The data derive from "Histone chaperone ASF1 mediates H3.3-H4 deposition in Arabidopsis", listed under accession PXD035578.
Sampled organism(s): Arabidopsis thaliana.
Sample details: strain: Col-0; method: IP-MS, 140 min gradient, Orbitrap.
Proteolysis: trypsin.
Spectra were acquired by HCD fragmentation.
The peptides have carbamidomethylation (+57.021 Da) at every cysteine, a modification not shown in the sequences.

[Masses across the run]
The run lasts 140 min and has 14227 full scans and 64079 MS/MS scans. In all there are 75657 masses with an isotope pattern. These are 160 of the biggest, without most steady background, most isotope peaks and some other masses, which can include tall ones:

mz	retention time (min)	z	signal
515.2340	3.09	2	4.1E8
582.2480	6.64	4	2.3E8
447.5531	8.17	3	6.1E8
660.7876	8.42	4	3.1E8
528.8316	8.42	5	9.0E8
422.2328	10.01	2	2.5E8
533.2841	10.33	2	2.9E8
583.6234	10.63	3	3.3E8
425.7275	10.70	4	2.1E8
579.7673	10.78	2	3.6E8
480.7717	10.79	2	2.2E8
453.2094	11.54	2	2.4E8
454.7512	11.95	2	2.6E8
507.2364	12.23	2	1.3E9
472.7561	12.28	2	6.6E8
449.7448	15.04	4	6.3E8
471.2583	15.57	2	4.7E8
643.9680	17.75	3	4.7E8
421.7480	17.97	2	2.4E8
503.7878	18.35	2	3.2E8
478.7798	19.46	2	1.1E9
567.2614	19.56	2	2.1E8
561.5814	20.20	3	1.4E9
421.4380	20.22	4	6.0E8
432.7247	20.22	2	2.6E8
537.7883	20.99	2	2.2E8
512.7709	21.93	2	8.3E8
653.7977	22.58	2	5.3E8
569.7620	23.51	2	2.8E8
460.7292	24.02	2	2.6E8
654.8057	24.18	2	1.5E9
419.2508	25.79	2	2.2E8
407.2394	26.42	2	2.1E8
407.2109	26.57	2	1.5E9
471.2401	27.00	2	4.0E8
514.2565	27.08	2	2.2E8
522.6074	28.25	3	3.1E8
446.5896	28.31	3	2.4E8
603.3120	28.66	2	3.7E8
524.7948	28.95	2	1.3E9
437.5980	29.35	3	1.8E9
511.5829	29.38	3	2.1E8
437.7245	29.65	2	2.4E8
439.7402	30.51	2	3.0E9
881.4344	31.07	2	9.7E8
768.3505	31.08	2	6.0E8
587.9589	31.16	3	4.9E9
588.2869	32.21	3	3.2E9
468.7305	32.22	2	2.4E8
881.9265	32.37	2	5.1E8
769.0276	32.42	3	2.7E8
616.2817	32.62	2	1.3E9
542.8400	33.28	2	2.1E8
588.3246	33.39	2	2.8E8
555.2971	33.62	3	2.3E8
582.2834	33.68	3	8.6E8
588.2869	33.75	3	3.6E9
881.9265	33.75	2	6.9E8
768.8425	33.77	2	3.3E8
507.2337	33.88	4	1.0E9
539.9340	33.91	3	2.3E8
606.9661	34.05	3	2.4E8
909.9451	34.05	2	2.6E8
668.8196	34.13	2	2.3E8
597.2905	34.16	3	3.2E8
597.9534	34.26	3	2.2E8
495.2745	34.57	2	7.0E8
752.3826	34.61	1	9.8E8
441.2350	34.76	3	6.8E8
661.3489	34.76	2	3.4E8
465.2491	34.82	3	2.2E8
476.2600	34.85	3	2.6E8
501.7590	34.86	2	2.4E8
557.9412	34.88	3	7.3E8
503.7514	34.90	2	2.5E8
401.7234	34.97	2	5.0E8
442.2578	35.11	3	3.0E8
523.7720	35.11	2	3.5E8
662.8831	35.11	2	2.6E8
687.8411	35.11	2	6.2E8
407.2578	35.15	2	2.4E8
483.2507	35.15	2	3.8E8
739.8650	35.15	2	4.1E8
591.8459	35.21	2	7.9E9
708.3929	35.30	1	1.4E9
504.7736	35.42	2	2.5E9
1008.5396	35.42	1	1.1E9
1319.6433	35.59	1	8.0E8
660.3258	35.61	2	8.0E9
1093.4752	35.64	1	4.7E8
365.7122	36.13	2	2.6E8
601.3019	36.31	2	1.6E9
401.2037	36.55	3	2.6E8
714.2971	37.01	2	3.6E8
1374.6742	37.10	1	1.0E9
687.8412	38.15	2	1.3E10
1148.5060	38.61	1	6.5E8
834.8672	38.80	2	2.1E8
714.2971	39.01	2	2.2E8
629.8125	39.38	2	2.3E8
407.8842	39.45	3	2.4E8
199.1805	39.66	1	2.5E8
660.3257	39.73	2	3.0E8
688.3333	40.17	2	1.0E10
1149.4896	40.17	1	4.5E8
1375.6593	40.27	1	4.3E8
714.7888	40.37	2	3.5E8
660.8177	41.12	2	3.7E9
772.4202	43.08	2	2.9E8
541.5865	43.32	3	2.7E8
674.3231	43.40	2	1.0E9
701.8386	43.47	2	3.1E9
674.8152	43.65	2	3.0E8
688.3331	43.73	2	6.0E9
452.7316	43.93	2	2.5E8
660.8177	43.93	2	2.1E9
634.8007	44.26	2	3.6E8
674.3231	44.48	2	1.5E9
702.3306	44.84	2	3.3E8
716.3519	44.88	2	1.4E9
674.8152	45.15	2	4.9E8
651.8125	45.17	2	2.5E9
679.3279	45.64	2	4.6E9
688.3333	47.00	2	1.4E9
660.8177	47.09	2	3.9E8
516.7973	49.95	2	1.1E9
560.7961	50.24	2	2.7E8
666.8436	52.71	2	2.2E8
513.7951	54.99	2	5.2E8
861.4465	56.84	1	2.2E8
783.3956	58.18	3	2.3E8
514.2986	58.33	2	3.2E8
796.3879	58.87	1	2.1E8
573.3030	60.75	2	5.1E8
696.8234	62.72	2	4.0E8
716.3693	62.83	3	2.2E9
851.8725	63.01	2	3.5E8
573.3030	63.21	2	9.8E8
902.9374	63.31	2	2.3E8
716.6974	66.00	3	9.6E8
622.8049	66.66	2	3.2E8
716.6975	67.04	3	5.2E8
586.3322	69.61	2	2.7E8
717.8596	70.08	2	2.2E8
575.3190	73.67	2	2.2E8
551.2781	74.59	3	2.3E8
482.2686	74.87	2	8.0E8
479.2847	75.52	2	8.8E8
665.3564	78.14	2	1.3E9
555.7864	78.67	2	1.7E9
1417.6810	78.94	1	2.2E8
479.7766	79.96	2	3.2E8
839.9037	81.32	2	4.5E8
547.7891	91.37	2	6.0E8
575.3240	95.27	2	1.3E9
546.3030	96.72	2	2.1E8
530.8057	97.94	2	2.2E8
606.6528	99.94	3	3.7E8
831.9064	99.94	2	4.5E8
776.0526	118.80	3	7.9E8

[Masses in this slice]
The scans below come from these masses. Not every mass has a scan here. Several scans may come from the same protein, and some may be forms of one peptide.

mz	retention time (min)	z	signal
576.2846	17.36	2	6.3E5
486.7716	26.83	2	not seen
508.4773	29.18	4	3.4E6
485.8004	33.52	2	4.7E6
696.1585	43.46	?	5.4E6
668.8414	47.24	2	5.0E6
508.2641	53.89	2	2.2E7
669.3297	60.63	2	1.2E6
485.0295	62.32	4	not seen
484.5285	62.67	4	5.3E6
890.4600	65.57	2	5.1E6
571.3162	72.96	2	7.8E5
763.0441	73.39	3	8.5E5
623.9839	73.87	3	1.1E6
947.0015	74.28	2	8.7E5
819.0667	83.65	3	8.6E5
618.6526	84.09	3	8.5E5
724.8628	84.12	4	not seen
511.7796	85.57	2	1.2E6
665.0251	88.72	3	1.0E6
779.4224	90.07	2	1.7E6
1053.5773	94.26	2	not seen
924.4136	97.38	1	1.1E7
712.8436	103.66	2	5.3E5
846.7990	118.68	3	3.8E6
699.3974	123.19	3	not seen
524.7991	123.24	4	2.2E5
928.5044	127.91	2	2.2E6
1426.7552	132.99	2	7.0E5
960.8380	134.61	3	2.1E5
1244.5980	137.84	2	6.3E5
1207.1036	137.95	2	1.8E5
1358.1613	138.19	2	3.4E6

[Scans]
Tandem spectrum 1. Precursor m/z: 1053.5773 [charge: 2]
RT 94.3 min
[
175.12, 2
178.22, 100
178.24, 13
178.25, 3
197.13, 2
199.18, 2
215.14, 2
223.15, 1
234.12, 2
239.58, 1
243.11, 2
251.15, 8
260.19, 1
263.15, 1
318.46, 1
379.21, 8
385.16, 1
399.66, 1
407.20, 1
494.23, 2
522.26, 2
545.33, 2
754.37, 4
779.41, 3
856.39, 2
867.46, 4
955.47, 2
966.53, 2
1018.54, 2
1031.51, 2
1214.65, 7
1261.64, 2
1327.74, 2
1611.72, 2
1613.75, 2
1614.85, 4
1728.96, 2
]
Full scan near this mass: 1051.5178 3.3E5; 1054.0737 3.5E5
Peptide call: LHQLGTELPVTSDVAGEVLK
Certainty: strong
Protein: AT3g56130/F18O21_90 (BLP3, Q93W03)
Explained peaks:
ion	m/z
b3	379.21
b2	251.15
y12	1214.65
y16	1614.85
b7	779.41
y13	1327.74
y10	1018.54
y5	545.33
a2	223.15
y2	260.19

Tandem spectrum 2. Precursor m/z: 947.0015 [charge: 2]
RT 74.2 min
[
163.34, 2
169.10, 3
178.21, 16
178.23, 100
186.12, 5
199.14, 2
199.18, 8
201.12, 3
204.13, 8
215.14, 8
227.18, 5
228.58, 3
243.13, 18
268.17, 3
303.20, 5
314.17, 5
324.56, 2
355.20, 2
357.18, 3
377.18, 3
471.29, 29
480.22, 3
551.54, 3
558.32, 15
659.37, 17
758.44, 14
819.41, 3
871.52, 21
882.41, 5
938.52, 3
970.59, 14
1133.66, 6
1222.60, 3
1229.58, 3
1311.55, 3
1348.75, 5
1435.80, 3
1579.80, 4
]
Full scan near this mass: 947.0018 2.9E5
Peptide call: LEASGSTNYVLVTSPAVGK
Certainty: very strong
Protein: AT3g56130/F18O21_90 (BLP3, Q93W03)
Explained peaks:
ion	m/z
y5	471.29
y9	871.52
b2	243.13
y7	659.37
y6	558.32
y8	758.44
y10	970.59
a2	215.14
y2	204.13
y11	1133.66
b3	314.17
y13	1348.75
y3	303.20
y2-H2O	186.12
internal-TSPA	357.18
internal-PAV	268.17
internal-NYV	377.18
internal-PA	169.10
internal-VT	201.12
internal-SPAV	355.20

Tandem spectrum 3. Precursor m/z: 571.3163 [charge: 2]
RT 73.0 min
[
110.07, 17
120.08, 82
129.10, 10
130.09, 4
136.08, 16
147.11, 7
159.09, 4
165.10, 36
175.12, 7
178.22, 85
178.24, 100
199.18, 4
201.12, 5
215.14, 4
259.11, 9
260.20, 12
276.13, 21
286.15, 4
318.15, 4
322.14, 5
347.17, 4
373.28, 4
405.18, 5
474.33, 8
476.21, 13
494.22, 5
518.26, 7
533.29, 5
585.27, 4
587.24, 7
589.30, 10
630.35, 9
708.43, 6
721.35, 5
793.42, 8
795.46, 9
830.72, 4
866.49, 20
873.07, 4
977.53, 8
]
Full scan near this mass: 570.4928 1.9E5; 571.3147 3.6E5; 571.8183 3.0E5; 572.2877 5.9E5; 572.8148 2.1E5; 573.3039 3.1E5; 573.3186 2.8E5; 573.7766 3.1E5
Peptide call: FQASYATILK
Certainty: very strong
Protein: Signal recognition particle 14 kDa protein (SRP14, O04421)
Explained peaks:
ion	m/z
imm. F	120.08
b2	276.13
y8	866.49
imm. Y	136.08
y2	260.20
y1-H2O	129.10
b2-NH3	259.11
y7	795.46
y4	474.33
y1	147.11
y6	708.43
internal-ASY	322.14
y1-NH3	130.09
y3	373.28
b3	347.17

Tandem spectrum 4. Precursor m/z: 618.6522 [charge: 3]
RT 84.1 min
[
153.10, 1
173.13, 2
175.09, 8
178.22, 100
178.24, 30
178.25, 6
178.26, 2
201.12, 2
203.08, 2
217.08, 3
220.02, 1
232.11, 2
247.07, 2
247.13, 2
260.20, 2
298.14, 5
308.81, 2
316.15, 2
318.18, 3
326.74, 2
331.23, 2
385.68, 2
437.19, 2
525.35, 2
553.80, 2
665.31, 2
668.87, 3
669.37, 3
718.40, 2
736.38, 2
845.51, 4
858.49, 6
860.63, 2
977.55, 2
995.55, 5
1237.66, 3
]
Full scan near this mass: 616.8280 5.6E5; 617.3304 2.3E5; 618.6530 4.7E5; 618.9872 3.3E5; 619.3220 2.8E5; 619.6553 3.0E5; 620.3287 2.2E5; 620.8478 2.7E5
Peptide call: AMDTVVNQHGLDIEALK
Certainty: very strong
Protein: Chromatin structure-remodeling complex protein SYD (SYD, F4IHS2)
Explained peaks:
ion	m/z
a2	175.09
y8	858.49
y9	995.55
y11	1237.66
y12 2+ M+1	669.37
y12 2+	668.87
y9-H2O	977.55
b2	203.08
y13 2+	718.40
y10-NH3 2+	553.80
y2	260.20
y3	331.23

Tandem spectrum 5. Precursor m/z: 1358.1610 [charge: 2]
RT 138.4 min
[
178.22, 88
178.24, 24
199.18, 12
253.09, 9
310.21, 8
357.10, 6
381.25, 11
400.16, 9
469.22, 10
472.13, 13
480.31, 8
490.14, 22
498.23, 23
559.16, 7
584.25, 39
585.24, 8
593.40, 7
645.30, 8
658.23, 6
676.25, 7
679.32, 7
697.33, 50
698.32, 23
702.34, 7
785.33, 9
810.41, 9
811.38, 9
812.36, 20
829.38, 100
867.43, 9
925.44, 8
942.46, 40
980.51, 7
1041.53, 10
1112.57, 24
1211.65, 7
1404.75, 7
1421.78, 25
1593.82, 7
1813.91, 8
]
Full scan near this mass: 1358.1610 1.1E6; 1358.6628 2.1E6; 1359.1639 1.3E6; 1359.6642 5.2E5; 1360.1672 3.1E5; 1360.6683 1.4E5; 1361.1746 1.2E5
Peptide call: LLSDDGDSVGYGDPLVAVLPSFHDIN
Certainty: strong
Protein: AT3g56130/F18O21_90 (BLP3, Q93W03)
Explained peaks:
ion	m/z
y7	829.38
internal-PSFHDI	697.33
y8	942.46
internal-PSFHD	584.25
y13	1421.78
y10	1112.57
y4	498.23
y7-NH3	812.36
a2	199.18
internal-PLVA	381.25
y9	1041.53
internal-PSFH	469.22
internal-HD	253.09
y7-H2O	811.38
internal-FHD	400.16
b8-H2O	785.33
y5	645.30
internal-PLVAV	480.31
internal-PLV	310.21
y8-NH3	925.44
y17	1813.91
y15	1593.82
y11	1211.65
y13-NH3	1404.75

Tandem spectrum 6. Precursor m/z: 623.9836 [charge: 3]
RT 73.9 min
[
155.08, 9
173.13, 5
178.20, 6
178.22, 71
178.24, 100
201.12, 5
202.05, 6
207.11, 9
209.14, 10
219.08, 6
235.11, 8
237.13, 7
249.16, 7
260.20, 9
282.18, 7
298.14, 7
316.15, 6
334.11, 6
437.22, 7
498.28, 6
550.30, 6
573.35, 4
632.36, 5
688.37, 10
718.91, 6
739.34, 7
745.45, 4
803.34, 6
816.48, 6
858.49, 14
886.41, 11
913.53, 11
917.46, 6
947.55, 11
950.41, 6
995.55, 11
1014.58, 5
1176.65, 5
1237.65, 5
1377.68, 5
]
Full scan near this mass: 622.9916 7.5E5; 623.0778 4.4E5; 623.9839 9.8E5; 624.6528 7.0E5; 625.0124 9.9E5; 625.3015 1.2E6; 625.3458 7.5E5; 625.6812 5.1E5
Against scan 4, this peptide measures about 15.99 Da heavier. The peaks in common include that scan's y2, y8, y9 and y11. Moved by the same mass: that scan's b2 to 219.08.
Peptide call: AM(ox)DTVVNQHGLDIEALK
Certainty: very strong
Protein: Chromatin structure-remodeling complex protein SYD (SYD, F4IHS2)
Explained peaks:
ion	m/z
y8	858.49
y9	995.55
y2	260.20
b2-CH4SO	155.08
b2	219.08
y9 2+	498.28
b3	334.11
y11	1237.65
Likely co-fragmented peptide: YATPALLSADVK [z=2] - b2 235.11, y6 632.36, y8 816.48, y9 913.53, y10 1014.58

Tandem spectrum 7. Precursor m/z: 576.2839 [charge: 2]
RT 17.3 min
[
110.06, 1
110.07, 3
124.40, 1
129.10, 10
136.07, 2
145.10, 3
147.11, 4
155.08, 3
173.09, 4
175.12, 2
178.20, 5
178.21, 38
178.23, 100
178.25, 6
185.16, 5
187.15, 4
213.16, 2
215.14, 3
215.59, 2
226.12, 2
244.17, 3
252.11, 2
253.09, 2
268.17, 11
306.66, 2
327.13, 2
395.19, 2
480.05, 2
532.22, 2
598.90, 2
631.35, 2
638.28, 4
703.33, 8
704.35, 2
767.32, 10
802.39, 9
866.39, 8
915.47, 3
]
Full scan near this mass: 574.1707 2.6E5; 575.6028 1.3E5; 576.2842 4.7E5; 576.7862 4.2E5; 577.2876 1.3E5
Peptide call: ATLVENEM(ox)TK
Certainty: very strong
Protein: Chromatin structure-remodeling complex protein SYD (SYD, F4IHS2)
Explained peaks:
ion	m/z
b3-H2O	268.17
y6	767.32
y1-H2O	129.10
y7-CH4SO	802.39
y7	866.39
y6-CH4SO	703.33
y5	638.28
y1	147.11
b2	173.09
a2	145.10
b2-H2O	155.08
y8-CH4SO	915.47
y3	395.19

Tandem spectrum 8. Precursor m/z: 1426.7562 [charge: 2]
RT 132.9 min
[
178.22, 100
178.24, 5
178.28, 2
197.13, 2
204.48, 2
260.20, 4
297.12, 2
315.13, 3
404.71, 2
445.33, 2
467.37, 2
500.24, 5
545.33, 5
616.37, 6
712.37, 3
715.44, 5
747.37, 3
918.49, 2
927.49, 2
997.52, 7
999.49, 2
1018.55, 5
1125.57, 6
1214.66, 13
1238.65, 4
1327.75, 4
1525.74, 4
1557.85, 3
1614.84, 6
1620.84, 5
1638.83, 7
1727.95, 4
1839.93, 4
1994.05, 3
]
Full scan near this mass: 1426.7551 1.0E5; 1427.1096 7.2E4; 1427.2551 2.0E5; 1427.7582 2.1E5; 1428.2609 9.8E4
Against scan 1, this peptide measures about 746.36 Da heavier. Shared peaks include that scan's y2, y5, y10, y12, y13 and y16. Moved by the same mass: that scan's b2 to 997.52 (b9 here), b3 to 1125.57 (b10 here), b7 to 1525.74 (b14 here).
Peptide call: EGQVIGYLHQLGTELPVTSDVAGEVLK
Certainty: very strong
Protein: AT3g56130/F18O21_90 (BLP3, Q93W03)
Explained peaks:
ion	m/z
y12	1214.66
b9	997.52
b15	1638.83
b10	1125.57
y16	1614.84
y6	616.37
y7	715.44
y5	545.33
y10	1018.55
b15-H2O	1620.84
internal-PVTSD	500.24
b14	1525.74
y2	260.20
b11	1238.65
y13	1327.75
y17	1727.95
b3	315.13
b7	747.37
y15	1557.85
internal-PV	197.13
b3-H2O	297.12

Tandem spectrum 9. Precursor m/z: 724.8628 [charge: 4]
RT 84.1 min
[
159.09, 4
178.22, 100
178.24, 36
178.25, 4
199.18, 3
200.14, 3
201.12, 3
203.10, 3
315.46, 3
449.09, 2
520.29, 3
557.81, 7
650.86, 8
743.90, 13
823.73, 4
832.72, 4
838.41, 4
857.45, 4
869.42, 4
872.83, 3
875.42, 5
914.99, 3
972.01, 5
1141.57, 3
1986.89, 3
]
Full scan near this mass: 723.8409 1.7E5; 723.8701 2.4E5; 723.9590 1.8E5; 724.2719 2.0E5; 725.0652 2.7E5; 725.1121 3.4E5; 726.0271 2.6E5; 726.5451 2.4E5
Peptide call: AAIQTMSNHNDQVWSVAFRPPGGTGVR
Certainty: strong
Protein: WD repeat-containing protein VIP3 (VIP3, Q9SZQ5)
Explained peaks:
ion	m/z
y14 2+	743.90
y13 2+	650.86
y11 2+	557.81
y18 2+	972.01
y16 2+	857.45
imm. W	159.09
y23 3+	838.41
y17 2+	914.99

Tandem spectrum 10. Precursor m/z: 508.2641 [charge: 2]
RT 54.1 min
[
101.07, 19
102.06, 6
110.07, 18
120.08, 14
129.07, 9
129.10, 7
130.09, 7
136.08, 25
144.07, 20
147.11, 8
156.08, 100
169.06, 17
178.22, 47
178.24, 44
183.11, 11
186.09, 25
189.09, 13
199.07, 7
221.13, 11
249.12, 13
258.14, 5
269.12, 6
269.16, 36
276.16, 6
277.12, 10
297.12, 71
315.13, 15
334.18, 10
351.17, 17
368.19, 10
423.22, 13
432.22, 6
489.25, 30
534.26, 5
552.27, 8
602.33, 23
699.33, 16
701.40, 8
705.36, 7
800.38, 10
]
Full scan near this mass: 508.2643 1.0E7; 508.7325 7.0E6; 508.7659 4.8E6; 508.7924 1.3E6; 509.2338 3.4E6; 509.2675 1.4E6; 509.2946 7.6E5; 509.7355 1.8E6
Peptide call: EGQVIGYLH
Certainty: very strong
Protein: AT3g56130/F18O21_90 (BLP3, Q93W03)
Explained peaks:
ion	m/z
y1	156.08
b3-H2O	297.12
y2	269.16
y4	489.25
imm. Y	136.08
internal-GQ	186.09
y5	602.33
imm. Q	101.07
imm. H	110.07
b2-H2O	169.06
b3	315.13
internal-IGY	334.18
y6	701.40
a1	102.06
y3	432.22

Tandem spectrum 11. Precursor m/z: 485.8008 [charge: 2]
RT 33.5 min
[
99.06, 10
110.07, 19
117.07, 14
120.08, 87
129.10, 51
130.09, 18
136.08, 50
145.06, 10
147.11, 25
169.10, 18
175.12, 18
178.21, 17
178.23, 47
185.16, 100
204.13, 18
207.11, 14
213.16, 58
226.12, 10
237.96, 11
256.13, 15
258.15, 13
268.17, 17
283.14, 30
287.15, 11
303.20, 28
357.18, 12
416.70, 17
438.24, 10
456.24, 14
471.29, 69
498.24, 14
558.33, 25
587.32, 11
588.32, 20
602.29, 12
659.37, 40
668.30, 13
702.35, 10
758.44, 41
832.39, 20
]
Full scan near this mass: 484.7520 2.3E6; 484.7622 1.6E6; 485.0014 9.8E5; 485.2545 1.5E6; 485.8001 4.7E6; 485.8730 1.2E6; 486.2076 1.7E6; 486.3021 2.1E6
Relative to scan 2, the neutral mass is about 922.40 Da lighter. Shared peaks include that scan's y2, y3, y5, y6, y7 and y8.
Peptide call: VLVTSPAVGK
Certainty: very strong
Protein: AT3g56130/F18O21_90 (BLP3, Q93W03)
Explained peaks:
ion	m/z
a2	185.16
y5	471.29
b2	213.16
y1-H2O	129.10
y8	758.44
y7	659.37
y3	303.20
y6	558.33
y1	147.11
internal-PA	169.10
y2	204.13
y1-NH3	130.09
internal-PAV	268.17
internal-SPA	256.13
internal-TSPA	357.18

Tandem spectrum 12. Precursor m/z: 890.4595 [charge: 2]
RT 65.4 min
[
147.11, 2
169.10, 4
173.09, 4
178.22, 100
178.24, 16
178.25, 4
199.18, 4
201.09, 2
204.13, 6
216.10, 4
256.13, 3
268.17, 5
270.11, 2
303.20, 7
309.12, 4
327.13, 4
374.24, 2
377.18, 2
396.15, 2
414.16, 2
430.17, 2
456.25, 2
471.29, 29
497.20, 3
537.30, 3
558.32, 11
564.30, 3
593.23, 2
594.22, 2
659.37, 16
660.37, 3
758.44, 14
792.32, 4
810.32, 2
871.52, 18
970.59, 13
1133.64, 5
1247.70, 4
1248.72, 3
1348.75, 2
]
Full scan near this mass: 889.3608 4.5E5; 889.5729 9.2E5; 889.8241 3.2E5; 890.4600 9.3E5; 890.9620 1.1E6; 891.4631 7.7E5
Against scan 2, the neutral mass is about 113.08 Da lighter. Shared peaks include scan 2's y3, y5, y6, y7, y8, y9, y10 and y13. Moved by the same mass: that scan's b3 to 201.09 (b2 here).
Peptide call: EASGSTNYVLVTSPAVGK
Certainty: very strong
Protein: AT3g56130/F18O21_90 (BLP3, Q93W03)
Explained peaks:
ion	m/z
y5	471.29
y9	871.52
y7	659.37
y8	758.44
y10	970.59
y6	558.32
y3	303.20
y2	204.13
internal-PAV	268.17
b8-H2O	792.32
y12	1247.70
a2	173.09
internal-TN	216.10
b4-H2O	327.13
internal-PA	169.10
internal-SPA	256.13
y13	1348.75
b8	810.32
b3-H2O	270.11
b2	201.09
b5-H2O	414.16
y1	147.11
y4	374.24

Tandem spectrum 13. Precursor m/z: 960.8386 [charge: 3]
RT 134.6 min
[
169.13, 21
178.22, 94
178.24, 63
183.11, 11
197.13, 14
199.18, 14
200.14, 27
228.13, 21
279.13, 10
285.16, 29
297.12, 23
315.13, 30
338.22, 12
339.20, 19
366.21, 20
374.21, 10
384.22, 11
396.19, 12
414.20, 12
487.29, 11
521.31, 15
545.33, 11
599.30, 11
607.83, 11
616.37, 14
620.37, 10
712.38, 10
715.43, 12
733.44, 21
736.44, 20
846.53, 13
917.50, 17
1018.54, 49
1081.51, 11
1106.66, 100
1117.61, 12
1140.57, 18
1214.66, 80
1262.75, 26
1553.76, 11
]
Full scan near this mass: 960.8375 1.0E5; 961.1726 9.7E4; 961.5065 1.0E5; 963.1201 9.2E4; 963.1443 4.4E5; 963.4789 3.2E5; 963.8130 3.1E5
Peptide call: EGQVIGYLHQLGT(fo)ELPVTSDVAGEVLK
Certainty: very weak
Protein: AT3g56130/F18O21_90 (BLP3, Q93W03), if the peptide is right
Explained peaks:
ion	m/z
y12	1214.66
y10	1018.54
b3	315.13
internal-GQV	285.16
b3-H2O	297.12
internal-VAG	228.13
y9	917.50
y6	616.37
y11	1117.61
y7	715.43
b4-H2O	396.19
b4	414.20
y5	545.33
b14	1553.76
internal-PVTSDV	599.30
y12 2+	607.83

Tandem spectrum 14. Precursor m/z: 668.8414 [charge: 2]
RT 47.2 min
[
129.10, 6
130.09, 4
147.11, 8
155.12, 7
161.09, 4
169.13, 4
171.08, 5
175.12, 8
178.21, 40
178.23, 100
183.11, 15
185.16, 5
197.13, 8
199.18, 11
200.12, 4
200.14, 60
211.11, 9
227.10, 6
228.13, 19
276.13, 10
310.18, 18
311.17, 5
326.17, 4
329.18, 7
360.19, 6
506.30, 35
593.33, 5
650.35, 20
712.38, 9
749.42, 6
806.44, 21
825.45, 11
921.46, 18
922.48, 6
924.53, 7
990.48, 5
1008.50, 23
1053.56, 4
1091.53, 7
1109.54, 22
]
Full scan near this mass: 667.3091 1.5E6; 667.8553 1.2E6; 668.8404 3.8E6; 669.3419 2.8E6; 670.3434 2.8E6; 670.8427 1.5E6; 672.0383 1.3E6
Peptide call: no confident match

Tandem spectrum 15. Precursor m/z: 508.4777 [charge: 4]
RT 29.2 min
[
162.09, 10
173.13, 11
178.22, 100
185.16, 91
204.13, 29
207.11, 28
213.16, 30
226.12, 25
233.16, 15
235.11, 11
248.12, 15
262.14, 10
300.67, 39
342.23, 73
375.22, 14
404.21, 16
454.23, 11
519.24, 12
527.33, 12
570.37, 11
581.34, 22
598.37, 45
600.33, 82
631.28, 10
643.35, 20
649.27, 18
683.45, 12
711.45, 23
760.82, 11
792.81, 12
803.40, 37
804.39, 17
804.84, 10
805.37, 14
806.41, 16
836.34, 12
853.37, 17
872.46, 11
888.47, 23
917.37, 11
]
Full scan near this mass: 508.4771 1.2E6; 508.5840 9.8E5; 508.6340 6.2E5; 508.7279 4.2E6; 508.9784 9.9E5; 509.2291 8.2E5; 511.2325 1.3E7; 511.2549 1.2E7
Peptide call: VLFSGSDDGHVNM(ox)HDAEGK
Certainty: strong
Protein: WD repeat-containing protein VIP3 (VIP3, Q9SZQ5)
Explained peaks:
ion	m/z
a2	185.16
b2	213.16
y2	204.13
y8-CH4SO	853.37
y4	404.21
y5	519.24
y15 2+	792.81
y16 2+	836.34
y15-CH4SO 2+	760.82
y8	917.37

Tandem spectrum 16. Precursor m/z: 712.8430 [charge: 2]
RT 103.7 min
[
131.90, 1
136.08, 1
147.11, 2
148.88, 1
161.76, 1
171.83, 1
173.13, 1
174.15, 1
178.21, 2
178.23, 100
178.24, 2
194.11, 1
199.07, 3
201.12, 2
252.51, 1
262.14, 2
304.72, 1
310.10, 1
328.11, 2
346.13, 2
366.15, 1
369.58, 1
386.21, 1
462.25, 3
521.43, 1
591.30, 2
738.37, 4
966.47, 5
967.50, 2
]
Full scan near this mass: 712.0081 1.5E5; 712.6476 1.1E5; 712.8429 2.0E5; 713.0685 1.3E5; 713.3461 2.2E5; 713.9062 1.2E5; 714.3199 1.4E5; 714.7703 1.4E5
Peptide call: ESEIDIFESIDK
Certainty: strong
Protein: Chromatin structure-remodeling complex protein SYD (SYD, F4IHS2)
Explained peaks:
ion	m/z
y8	966.47
y6	738.37
b2-H2O	199.07
y4	462.25
y2	262.14
b3-H2O	328.11
y5	591.30
y1	147.11

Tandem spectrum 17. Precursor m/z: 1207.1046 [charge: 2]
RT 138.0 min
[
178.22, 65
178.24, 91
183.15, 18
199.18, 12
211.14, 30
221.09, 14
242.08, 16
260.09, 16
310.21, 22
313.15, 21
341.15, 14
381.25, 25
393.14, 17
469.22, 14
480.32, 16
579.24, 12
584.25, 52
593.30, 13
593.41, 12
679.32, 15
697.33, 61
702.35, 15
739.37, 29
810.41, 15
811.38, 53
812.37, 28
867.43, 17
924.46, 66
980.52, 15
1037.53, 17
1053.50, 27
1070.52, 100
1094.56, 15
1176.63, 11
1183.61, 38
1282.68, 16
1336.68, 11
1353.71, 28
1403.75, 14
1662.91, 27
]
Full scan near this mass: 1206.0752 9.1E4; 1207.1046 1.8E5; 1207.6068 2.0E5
Peptide call: GDSVGYGDPLVAVLPSFHDINIQ
Certainty: strong
Protein: AT3g56130/F18O21_90 (BLP3, Q93W03)
Explained peaks:
ion	m/z
y9	1070.52
internal-PSFHDI	697.33
internal-PSFHD	584.25
y10	1183.61
y6	739.37
y12	1353.71
y15	1662.91
y9-NH3	1053.50
internal-PLVA	381.25
internal-PLV	310.21
internal-GYGD	393.14
b3-H2O	242.08
b3	260.09
internal-PLVAV	480.32
y11	1282.68
internal-PSFH	469.22
b4-H2O	341.15
b6	579.24
y12-NH3	1336.68

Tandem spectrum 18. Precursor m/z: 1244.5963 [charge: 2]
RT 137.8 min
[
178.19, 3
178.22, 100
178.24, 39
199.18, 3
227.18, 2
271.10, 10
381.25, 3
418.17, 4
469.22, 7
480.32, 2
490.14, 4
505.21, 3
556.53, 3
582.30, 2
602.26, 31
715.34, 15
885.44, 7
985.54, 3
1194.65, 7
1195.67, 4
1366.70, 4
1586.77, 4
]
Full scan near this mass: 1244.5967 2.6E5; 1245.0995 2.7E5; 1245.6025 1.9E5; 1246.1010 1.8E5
Relative to scan 5, this peptide measures about 227.13 Da lighter. Shifted by that mass: scan 5's y4 to 271.10 (y2 here), y5 to 418.17 (y3 here), y7 to 602.26 (y5 here), y8 to 715.34 (y6 here), y10 to 885.44 (y8 here).
Peptide call: LLSDDGDSVGYGDPLVAVLPSFHD
Certainty: strong
Protein: AT3g56130/F18O21_90 (BLP3, Q93W03)
Explained peaks:
ion	m/z
y5	602.26
y6	715.34
y2	271.10
y8	885.44
y11	1194.65
internal-PSFH	469.22
y13	1366.70
y15	1586.77
y3	418.17
a2	199.18
y4	505.21
internal-PLVA	381.25
internal-PLVAV	480.32
b2	227.18

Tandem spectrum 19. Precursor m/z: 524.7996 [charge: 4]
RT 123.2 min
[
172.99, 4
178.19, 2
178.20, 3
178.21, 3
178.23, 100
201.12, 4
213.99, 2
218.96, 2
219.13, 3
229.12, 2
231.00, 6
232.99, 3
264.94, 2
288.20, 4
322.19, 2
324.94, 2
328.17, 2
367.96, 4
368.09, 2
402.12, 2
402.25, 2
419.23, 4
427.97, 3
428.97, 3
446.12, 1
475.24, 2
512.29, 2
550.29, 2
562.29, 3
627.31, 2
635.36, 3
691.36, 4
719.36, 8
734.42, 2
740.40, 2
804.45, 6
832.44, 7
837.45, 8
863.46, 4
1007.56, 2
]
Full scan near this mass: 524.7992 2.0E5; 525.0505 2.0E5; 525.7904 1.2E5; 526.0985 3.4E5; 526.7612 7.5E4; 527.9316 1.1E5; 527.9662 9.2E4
Peptide call: VEIAHIAELIGLPLDHVEK
Certainty: very strong
Protein: 26S proteasome non-ATPase regulatory subunit 11 homolog (RPN6, Q9LP45)
Explained peaks:
ion	m/z
y7	837.45
y7 2+	419.23
a2	201.12
b8	863.46
y4	512.29
y6	740.40
b2	229.12
b7	734.42
y5	627.31
b5	550.29
y9	1007.56

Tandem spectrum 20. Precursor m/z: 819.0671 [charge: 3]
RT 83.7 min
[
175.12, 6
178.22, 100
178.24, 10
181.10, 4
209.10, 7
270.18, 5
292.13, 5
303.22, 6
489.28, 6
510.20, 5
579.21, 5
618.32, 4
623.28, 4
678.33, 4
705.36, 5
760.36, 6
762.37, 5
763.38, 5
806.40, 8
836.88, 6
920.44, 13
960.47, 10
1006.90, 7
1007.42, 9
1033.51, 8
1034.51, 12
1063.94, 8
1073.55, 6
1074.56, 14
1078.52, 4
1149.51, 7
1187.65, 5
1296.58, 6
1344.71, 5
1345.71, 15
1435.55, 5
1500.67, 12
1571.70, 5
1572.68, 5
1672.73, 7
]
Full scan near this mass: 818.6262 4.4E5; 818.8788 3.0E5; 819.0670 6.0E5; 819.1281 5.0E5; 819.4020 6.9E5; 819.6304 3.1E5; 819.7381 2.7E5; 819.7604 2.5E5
Peptide call: LGVANQSITAGFFDNNTSAEDRK
Certainty: very strong
Protein: Chromatin structure-remodeling complex protein SYD (SYD, F4IHS2)
Explained peaks:
ion	m/z
y8	920.44
y13	1500.67
y7	806.40
y10	1149.51
y15	1672.73
y11	1296.58
y15 2+	836.88
y2	303.22
y14	1571.70
y6	705.36
b3	270.18
y5	618.32

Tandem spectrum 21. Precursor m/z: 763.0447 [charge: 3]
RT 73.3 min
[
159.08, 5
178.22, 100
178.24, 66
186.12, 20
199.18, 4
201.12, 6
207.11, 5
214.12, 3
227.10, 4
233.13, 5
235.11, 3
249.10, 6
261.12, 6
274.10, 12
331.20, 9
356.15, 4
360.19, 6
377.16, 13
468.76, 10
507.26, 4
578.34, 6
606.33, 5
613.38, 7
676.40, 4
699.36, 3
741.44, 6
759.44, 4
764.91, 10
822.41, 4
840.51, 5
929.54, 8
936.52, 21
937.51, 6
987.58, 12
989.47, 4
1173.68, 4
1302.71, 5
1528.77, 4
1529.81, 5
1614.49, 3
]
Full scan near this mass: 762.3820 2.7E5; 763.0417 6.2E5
Peptide call: SADIEQDPEESVFVQGVGRPK
Certainty: very strong
Protein: Chromatin structure-remodeling complex protein SYD (SYD, F4IHS2)
Explained peaks:
ion	m/z
y9	987.58
b3	274.10
y14 2+	764.91
y6	613.38
y7	741.44
y11-H2O 2+	578.34
y8	840.51
b2	159.08
y12	1302.71
y11	1173.68

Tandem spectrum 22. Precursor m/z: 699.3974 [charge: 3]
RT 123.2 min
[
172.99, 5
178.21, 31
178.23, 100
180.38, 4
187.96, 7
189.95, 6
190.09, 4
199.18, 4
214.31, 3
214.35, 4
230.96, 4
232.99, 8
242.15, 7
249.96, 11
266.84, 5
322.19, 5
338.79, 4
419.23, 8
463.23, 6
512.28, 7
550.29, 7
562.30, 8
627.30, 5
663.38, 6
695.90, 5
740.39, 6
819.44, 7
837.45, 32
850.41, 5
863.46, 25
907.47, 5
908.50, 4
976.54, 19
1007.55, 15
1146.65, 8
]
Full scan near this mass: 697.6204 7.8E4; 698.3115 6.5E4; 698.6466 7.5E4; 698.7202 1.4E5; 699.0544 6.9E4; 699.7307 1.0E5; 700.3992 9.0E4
Same neutral mass as scan 19, at another charge and at about the same time. Shared peaks include that scan's b5, b8, y4, y5, y6, y7, y7 2+ and y9.
Peptide call: VEIAHIAELIGLPLDHVEK
Certainty: very strong
Protein: 26S proteasome non-ATPase regulatory subunit 11 homolog (RPN6, Q9LP45)
Explained peaks:
ion	m/z
y7	837.45
b8	863.46
b9	976.54
y9	1007.55
b11	1146.65
internal-PLDHV	562.30
y7 2+	419.23
b5	550.29
y7-H2O	819.44
y4	512.28
y6	740.39
b6	663.38
internal-PLDH	463.23
y5	627.30

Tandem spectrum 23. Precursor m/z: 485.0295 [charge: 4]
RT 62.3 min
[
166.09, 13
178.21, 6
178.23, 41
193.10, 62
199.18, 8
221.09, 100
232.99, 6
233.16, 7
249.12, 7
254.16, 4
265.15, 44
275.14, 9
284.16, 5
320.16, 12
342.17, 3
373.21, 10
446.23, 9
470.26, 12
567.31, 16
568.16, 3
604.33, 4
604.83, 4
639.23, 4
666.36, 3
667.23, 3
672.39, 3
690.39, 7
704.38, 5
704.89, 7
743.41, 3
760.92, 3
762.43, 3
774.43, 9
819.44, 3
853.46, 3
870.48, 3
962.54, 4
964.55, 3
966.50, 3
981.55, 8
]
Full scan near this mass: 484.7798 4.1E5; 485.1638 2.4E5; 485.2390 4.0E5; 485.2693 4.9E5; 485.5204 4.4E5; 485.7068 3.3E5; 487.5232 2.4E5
Peptide call: LISTLSIPRPDAPKPSDK picked at isotope +2
Certainty: weak
Protein: WD repeat-containing protein VIP3 (VIP3, Q9SZQ5), if the peptide is right
Explained peaks:
ion	m/z
y3-H2O 2+	166.09
y4	446.23
a2	199.18
y13 2+ M+1	704.89
y13 2+	704.38
y11 2+ M+1	604.83
y11 2+	604.33
b13-H2O 2+	672.39
y14 2+	760.92

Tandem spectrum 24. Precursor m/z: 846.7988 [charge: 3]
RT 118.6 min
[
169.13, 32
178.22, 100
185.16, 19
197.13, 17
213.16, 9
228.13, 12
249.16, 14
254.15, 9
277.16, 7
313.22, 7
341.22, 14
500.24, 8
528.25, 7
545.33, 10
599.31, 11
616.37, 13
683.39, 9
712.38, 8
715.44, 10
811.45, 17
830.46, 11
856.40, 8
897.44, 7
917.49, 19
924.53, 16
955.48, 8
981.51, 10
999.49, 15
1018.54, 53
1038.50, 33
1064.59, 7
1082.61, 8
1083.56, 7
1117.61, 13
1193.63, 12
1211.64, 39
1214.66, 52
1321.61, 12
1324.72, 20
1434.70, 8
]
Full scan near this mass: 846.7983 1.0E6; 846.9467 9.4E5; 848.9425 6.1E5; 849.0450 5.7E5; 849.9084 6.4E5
Compared with scan 8, this peptide measures about 314.12 Da lighter. The peaks in common include scan 8's y5, y6, y7, y10 and y12. Shifted by that mass: that scan's b9 to 683.39 (b6 here), b10 to 811.45 (b7 here), b11 to 924.53 (b8 here), b14 to 1211.64 (b11 here), b15 to 1324.72 (b12 here).
Peptide call: VIGYLHQLGTELPVTSDVAGEVLK
Certainty: very strong
Protein: AT3g56130/F18O21_90 (BLP3, Q93W03)
Explained peaks:
ion	m/z
y10	1018.54
y12	1214.66
b11	1211.64
internal-PV-CO	169.13
b12	1324.72
y9	917.49
a2	185.16
b7	811.45
internal-PV	197.13
b8	924.53
internal-YL-CO	249.16
y11	1117.61
y6	616.37
internal-VAG	228.13
b11-H2O	1193.63
y8	830.46
internal-PVTSDV	599.31
y5	545.33
y7	715.44
b6	683.39
b2	213.16
b10	1082.61
internal-PVTSD	500.24
b10-H2O	1064.59
internal-YL	277.16

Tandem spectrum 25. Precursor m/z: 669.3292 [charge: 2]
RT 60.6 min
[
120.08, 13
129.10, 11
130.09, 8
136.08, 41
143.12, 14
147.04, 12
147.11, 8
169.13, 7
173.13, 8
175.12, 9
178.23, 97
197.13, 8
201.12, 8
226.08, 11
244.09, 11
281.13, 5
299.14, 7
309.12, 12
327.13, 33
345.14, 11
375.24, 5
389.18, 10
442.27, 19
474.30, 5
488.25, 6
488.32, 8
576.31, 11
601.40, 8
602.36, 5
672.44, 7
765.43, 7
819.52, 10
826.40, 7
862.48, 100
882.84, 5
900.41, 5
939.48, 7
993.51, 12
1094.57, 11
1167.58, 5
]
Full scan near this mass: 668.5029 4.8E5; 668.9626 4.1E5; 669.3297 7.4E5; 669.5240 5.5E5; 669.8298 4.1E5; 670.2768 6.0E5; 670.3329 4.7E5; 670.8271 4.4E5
Peptide call: ENTMPYQVISR
Certainty: very strong
Protein: Chromatin structure-remodeling complex protein SYD (SYD, F4IHS2)
Explained peaks:
ion	m/z
y7	862.48
imm. Y	136.08
b3-H2O	327.13
y8	993.51
b3	345.14
y9	1094.57
b2	244.09
b2-H2O	226.08
internal-PYQ	389.18
y1	175.12
internal-IS-CO	173.13
internal-IS	201.12
y6	765.43
y8-H2O 2+	488.25
y3	375.24
y5	602.36
y4	474.30

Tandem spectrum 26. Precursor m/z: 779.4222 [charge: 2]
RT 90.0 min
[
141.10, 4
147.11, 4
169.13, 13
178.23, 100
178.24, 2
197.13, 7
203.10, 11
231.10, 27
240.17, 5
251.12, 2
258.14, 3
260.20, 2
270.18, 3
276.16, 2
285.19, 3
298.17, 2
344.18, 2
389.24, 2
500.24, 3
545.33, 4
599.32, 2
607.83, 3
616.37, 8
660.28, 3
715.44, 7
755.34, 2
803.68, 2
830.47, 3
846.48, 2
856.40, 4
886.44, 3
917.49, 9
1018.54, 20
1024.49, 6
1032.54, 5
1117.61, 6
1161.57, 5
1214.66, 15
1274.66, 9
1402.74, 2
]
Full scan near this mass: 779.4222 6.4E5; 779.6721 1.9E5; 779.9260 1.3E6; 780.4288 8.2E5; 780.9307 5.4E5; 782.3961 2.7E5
Relative to scan 1, this peptide measures about 548.31 Da lighter. Recurring here: that scan's y2, y5, y10 and y12. Moved by the same mass: that scan's b7 to 231.10 (b2 here).
Peptide call: TELPVTSDVAGEVLK
Certainty: very strong
Protein: AT3g56130/F18O21_90 (BLP3, Q93W03)
Explained peaks:
ion	m/z
b2	231.10
y10	1018.54
y12	1214.66
a2	203.10
y9	917.49
y6	616.37
y7	715.44
y11	1117.61
y5	545.33
y1	147.11
internal-PVTSD	500.24
y8	830.47
y12 2+	607.83
internal-PVT	298.17
y12-NH3 2+	599.32
y2	260.20
b3	344.18

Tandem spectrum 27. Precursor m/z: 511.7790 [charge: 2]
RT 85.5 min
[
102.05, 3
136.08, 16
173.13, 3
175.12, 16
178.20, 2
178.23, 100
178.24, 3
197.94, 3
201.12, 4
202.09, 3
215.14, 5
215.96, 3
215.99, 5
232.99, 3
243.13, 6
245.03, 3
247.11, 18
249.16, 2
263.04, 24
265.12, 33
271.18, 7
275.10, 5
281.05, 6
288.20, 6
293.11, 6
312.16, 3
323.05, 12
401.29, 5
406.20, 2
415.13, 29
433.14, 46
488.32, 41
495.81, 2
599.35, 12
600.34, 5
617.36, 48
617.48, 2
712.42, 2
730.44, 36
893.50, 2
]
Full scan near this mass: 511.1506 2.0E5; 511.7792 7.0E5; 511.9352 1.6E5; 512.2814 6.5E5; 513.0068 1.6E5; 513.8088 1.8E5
Peptide call: EYLESLLR
Certainty: very strong
Protein: Chromatin structure-remodeling complex protein SYD (SYD, F4IHS2)
Explained peaks:
ion	m/z
y5	617.36
y4	488.32
y6	730.44
a2	265.12
imm. Y	136.08
y1	175.12
y5-H2O	599.35
y2-NH3	271.18
b2	293.11
internal-LE	243.13
y2	288.20
b2-H2O	275.10
y3	401.29
internal-LE-CO	215.14
internal-SL	201.12
a1	102.05
internal-SL-CO	173.13
b3	406.20
y7	893.50

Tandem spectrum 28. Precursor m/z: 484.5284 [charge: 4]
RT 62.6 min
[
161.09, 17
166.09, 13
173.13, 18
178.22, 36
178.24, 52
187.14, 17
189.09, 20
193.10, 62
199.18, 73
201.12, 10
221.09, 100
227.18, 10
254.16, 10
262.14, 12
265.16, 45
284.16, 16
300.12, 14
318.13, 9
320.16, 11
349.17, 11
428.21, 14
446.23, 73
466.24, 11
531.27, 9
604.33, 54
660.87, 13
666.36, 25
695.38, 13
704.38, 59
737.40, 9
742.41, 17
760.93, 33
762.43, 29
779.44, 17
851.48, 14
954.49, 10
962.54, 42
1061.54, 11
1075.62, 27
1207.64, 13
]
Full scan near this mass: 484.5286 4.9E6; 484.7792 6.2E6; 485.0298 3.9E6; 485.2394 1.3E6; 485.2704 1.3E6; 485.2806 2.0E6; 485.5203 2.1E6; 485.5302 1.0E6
Peptide call: LISTLSIPRPDAPKPSDK
Certainty: very strong
Protein: WD repeat-containing protein VIP3 (VIP3, Q9SZQ5)
Explained peaks:
ion	m/z
a2	199.18
y4	446.23
y13 2+	704.38
y11 2+	604.33
y14 2+	760.93
y7	742.41
internal-PSD	300.12
y4-H2O	428.21
y3-H2O 2+	166.09
y13-H2O 2+	695.38
y12 2+	660.87
y11	1207.64
y2	262.14
y3	349.17
internal-PRPD	466.24
y9	954.49
b2	227.18

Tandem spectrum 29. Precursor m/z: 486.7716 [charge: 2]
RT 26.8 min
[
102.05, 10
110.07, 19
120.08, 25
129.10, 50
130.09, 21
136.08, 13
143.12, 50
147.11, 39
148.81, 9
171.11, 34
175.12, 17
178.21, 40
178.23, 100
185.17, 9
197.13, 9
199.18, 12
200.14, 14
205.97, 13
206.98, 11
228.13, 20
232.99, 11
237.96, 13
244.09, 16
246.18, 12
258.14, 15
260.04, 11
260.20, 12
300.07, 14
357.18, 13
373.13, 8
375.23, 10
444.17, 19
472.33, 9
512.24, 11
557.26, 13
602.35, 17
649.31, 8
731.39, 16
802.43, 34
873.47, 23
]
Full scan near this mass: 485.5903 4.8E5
Peptide call: VAAENELVK
Certainty: very strong
Protein: Chromatin structure-remodeling complex protein SYD (SYD, F4IHS2)
Explained peaks:
ion	m/z
a2	143.12
y1-H2O	129.10
y1	147.11
b2	171.11
y7	802.43
y8	873.47
y1-NH3	130.09
internal-AENE	444.17
y5	602.35
y6	731.39
internal-NEL	357.18
y2	246.18
imm. E	102.05
internal-ENE	373.13

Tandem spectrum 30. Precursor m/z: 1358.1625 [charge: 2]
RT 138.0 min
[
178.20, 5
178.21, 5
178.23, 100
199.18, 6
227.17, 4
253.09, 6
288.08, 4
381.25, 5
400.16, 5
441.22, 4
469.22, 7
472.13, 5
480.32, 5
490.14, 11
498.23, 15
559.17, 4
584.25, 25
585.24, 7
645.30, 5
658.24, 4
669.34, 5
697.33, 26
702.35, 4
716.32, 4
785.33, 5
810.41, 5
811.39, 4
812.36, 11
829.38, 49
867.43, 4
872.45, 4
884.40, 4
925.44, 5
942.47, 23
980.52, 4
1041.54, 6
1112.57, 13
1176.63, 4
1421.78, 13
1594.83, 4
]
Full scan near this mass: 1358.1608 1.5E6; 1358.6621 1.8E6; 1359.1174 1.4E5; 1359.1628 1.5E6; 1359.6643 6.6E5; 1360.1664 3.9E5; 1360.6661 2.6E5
The same precursor as scan 5 and at about the same time. The peaks in common include scan 5's y4, y5, y7, y8, y9, y10 and y13.
Peptide call: LLSDDGDSVGYGDPLVAVLPSFHDIN
Certainty: strong
Protein: AT3g56130/F18O21_90 (BLP3, Q93W03)
Explained peaks:
ion	m/z
y7	829.38
internal-PSFHDI	697.33
internal-PSFHD	584.25
y8	942.47
y4	498.23
y13	1421.78
y10	1112.57
y7-NH3	812.36
internal-PSFH	469.22
y9	1041.54
a2	199.18
internal-PLVA	381.25
internal-PLVAV	480.32
b8-H2O	785.33
internal-FHD	400.16
y5	645.30
y8-NH3	925.44
b2	227.17
b9-H2O	884.40
internal-DDG	288.08

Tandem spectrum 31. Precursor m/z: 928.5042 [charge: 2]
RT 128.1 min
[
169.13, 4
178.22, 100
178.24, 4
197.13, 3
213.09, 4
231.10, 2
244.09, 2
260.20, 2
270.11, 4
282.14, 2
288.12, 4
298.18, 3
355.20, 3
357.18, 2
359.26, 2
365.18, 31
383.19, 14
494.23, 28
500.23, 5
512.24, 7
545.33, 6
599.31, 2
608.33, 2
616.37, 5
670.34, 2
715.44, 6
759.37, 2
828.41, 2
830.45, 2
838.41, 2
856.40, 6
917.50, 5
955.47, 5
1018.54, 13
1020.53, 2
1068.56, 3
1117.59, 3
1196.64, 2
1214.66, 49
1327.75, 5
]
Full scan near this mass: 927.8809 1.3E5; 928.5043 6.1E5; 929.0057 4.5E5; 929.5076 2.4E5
Against scan 1, this peptide measures about 250.15 Da lighter. The peaks in common include scan 1's y2, y5, y10, y12 and y13.
Peptide call: QLGTELPVTSDVAGEVLK
Certainty: very strong
Protein: AT3g56130/F18O21_90 (BLP3, Q93W03)
Explained peaks:
ion	m/z
y12	1214.66
b4-NH3	383.19
y10	1018.54
b5-NH3	512.24
y7	715.44
y5	545.33
y6	616.37
y9	917.50
y13	1327.75
internal-PVTSD	500.23
internal-GTE	288.12
internal-GTE-H2O	270.11
y11	1117.59
internal-PVT	298.18
y12-H2O	1196.64
y3	359.26
internal-PVTSDV	599.31
y8	830.45
b3-NH3	282.14
y2	260.20
internal-VAGE	357.18

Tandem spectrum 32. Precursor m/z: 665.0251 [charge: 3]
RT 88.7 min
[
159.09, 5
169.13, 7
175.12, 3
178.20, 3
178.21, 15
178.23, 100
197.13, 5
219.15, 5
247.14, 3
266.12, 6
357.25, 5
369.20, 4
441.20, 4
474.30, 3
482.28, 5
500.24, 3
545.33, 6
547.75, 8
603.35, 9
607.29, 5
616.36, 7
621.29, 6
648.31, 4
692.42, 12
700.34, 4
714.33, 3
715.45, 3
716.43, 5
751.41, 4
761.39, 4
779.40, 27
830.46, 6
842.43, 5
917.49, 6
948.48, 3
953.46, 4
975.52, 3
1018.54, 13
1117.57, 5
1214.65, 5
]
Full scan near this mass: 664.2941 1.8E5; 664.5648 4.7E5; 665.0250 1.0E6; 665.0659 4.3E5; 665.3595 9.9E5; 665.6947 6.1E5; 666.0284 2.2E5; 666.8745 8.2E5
Against scan 1, this peptide measures about 113.09 Da lighter. Shared peaks include scan 1's y5, y10 and y12. Shifted by that mass: that scan's b3 to 266.12 (b2 here).
Peptide call: HQLGTELPVTSDVAGEVLK
Certainty: strong
Protein: AT3g56130/F18O21_90 (BLP3, Q93W03)
Explained peaks:
ion	m/z
b7	779.40
y10	1018.54
y6	616.36
y5	545.33
y9	917.49
y8	830.46
b2	266.12
y12	1214.65
a7	751.41
b6-H2O	648.31
b7-H2O	761.39
internal-PVTSD	500.24
b9	975.52

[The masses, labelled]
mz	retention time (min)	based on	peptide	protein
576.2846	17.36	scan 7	ATLVENEM(ox)TK	SYD
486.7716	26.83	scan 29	VAAENELVK	SYD
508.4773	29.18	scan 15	VLFSGSDDGHVNM(ox)HDAEGK	VIP3
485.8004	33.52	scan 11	VLVTSPAVGK	BLP3
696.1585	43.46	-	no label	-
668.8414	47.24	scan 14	no label	-
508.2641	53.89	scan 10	EGQVIGYLH	BLP3
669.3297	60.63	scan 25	ENTMPYQVISR	SYD
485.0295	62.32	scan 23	LISTLSIPRPDAPKPSDK picked at isotope +2 (uncertain)	VIP3, if the peptide is right
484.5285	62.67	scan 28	LISTLSIPRPDAPKPSDK	VIP3
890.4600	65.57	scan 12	EASGSTNYVLVTSPAVGK	BLP3
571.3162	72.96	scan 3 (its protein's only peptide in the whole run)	FQASYATILK	SRP14 (rests on one peptide)
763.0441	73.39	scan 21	SADIEQDPEESVFVQGVGRPK	SYD
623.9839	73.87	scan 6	AM(ox)DTVVNQHGLDIEALK	SYD
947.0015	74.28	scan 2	LEASGSTNYVLVTSPAVGK	BLP3
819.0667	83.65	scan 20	LGVANQSITAGFFDNNTSAEDRK	SYD
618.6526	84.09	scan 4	AMDTVVNQHGLDIEALK	SYD
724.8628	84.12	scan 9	AAIQTMSNHNDQVWSVAFRPPGGTGVR	VIP3
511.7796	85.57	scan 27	EYLESLLR	SYD
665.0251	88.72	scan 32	HQLGTELPVTSDVAGEVLK	BLP3
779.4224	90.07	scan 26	TELPVTSDVAGEVLK	BLP3
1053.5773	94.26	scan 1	LHQLGTELPVTSDVAGEVLK	BLP3
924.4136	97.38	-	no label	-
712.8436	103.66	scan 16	ESEIDIFESIDK	SYD
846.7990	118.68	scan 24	VIGYLHQLGTELPVTSDVAGEVLK	BLP3
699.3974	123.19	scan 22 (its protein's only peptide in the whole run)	VEIAHIAELIGLPLDHVEK	RPN6 (rests on one peptide)
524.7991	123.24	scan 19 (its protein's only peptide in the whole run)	VEIAHIAELIGLPLDHVEK	RPN6 (rests on one peptide)
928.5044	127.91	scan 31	QLGTELPVTSDVAGEVLK	BLP3
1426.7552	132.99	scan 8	EGQVIGYLHQLGTELPVTSDVAGEVLK	BLP3
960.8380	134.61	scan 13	EGQVIGYLHQLGT(fo)ELPVTSDVAGEVLK (only a guess)	BLP3, if the peptide is right
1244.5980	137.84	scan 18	LLSDDGDSVGYGDPLVAVLPSFHD	BLP3
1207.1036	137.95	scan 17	GDSVGYGDPLVAVLPSFHDINIQ	BLP3
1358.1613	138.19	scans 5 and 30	LLSDDGDSVGYGDPLVAVLPSFHDIN	BLP3

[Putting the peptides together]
- Scans 1, 2, 5, 8, 10, 11, 12, 17, 18, 24, 26, 30, 31 and 32: 13 peptides of AT3g56130/F18O21_90 (BLP3, Q93W03). These scans cover residues 185-203 and 227-281 of its 281 residues. Scan 13 may belong here too.
- Scans 4, 6, 7, 16, 20, 21, 25, 27 and 29: 8 peptides of Chromatin structure-remodeling complex protein SYD (SYD, F4IHS2). These scans cover residues 47-74, 109-118, 1215-1245, 1269-1280, 1971-1979 and 2190-2210 of its 3574 residues.
- Scans 9, 15 and 28: 3 peptides of WD repeat-containing protein VIP3 (VIP3, Q9SZQ5). These scans cover residues 137-154, 215-233 and 276-302 of its 321 residues. Scan 23 may belong here too.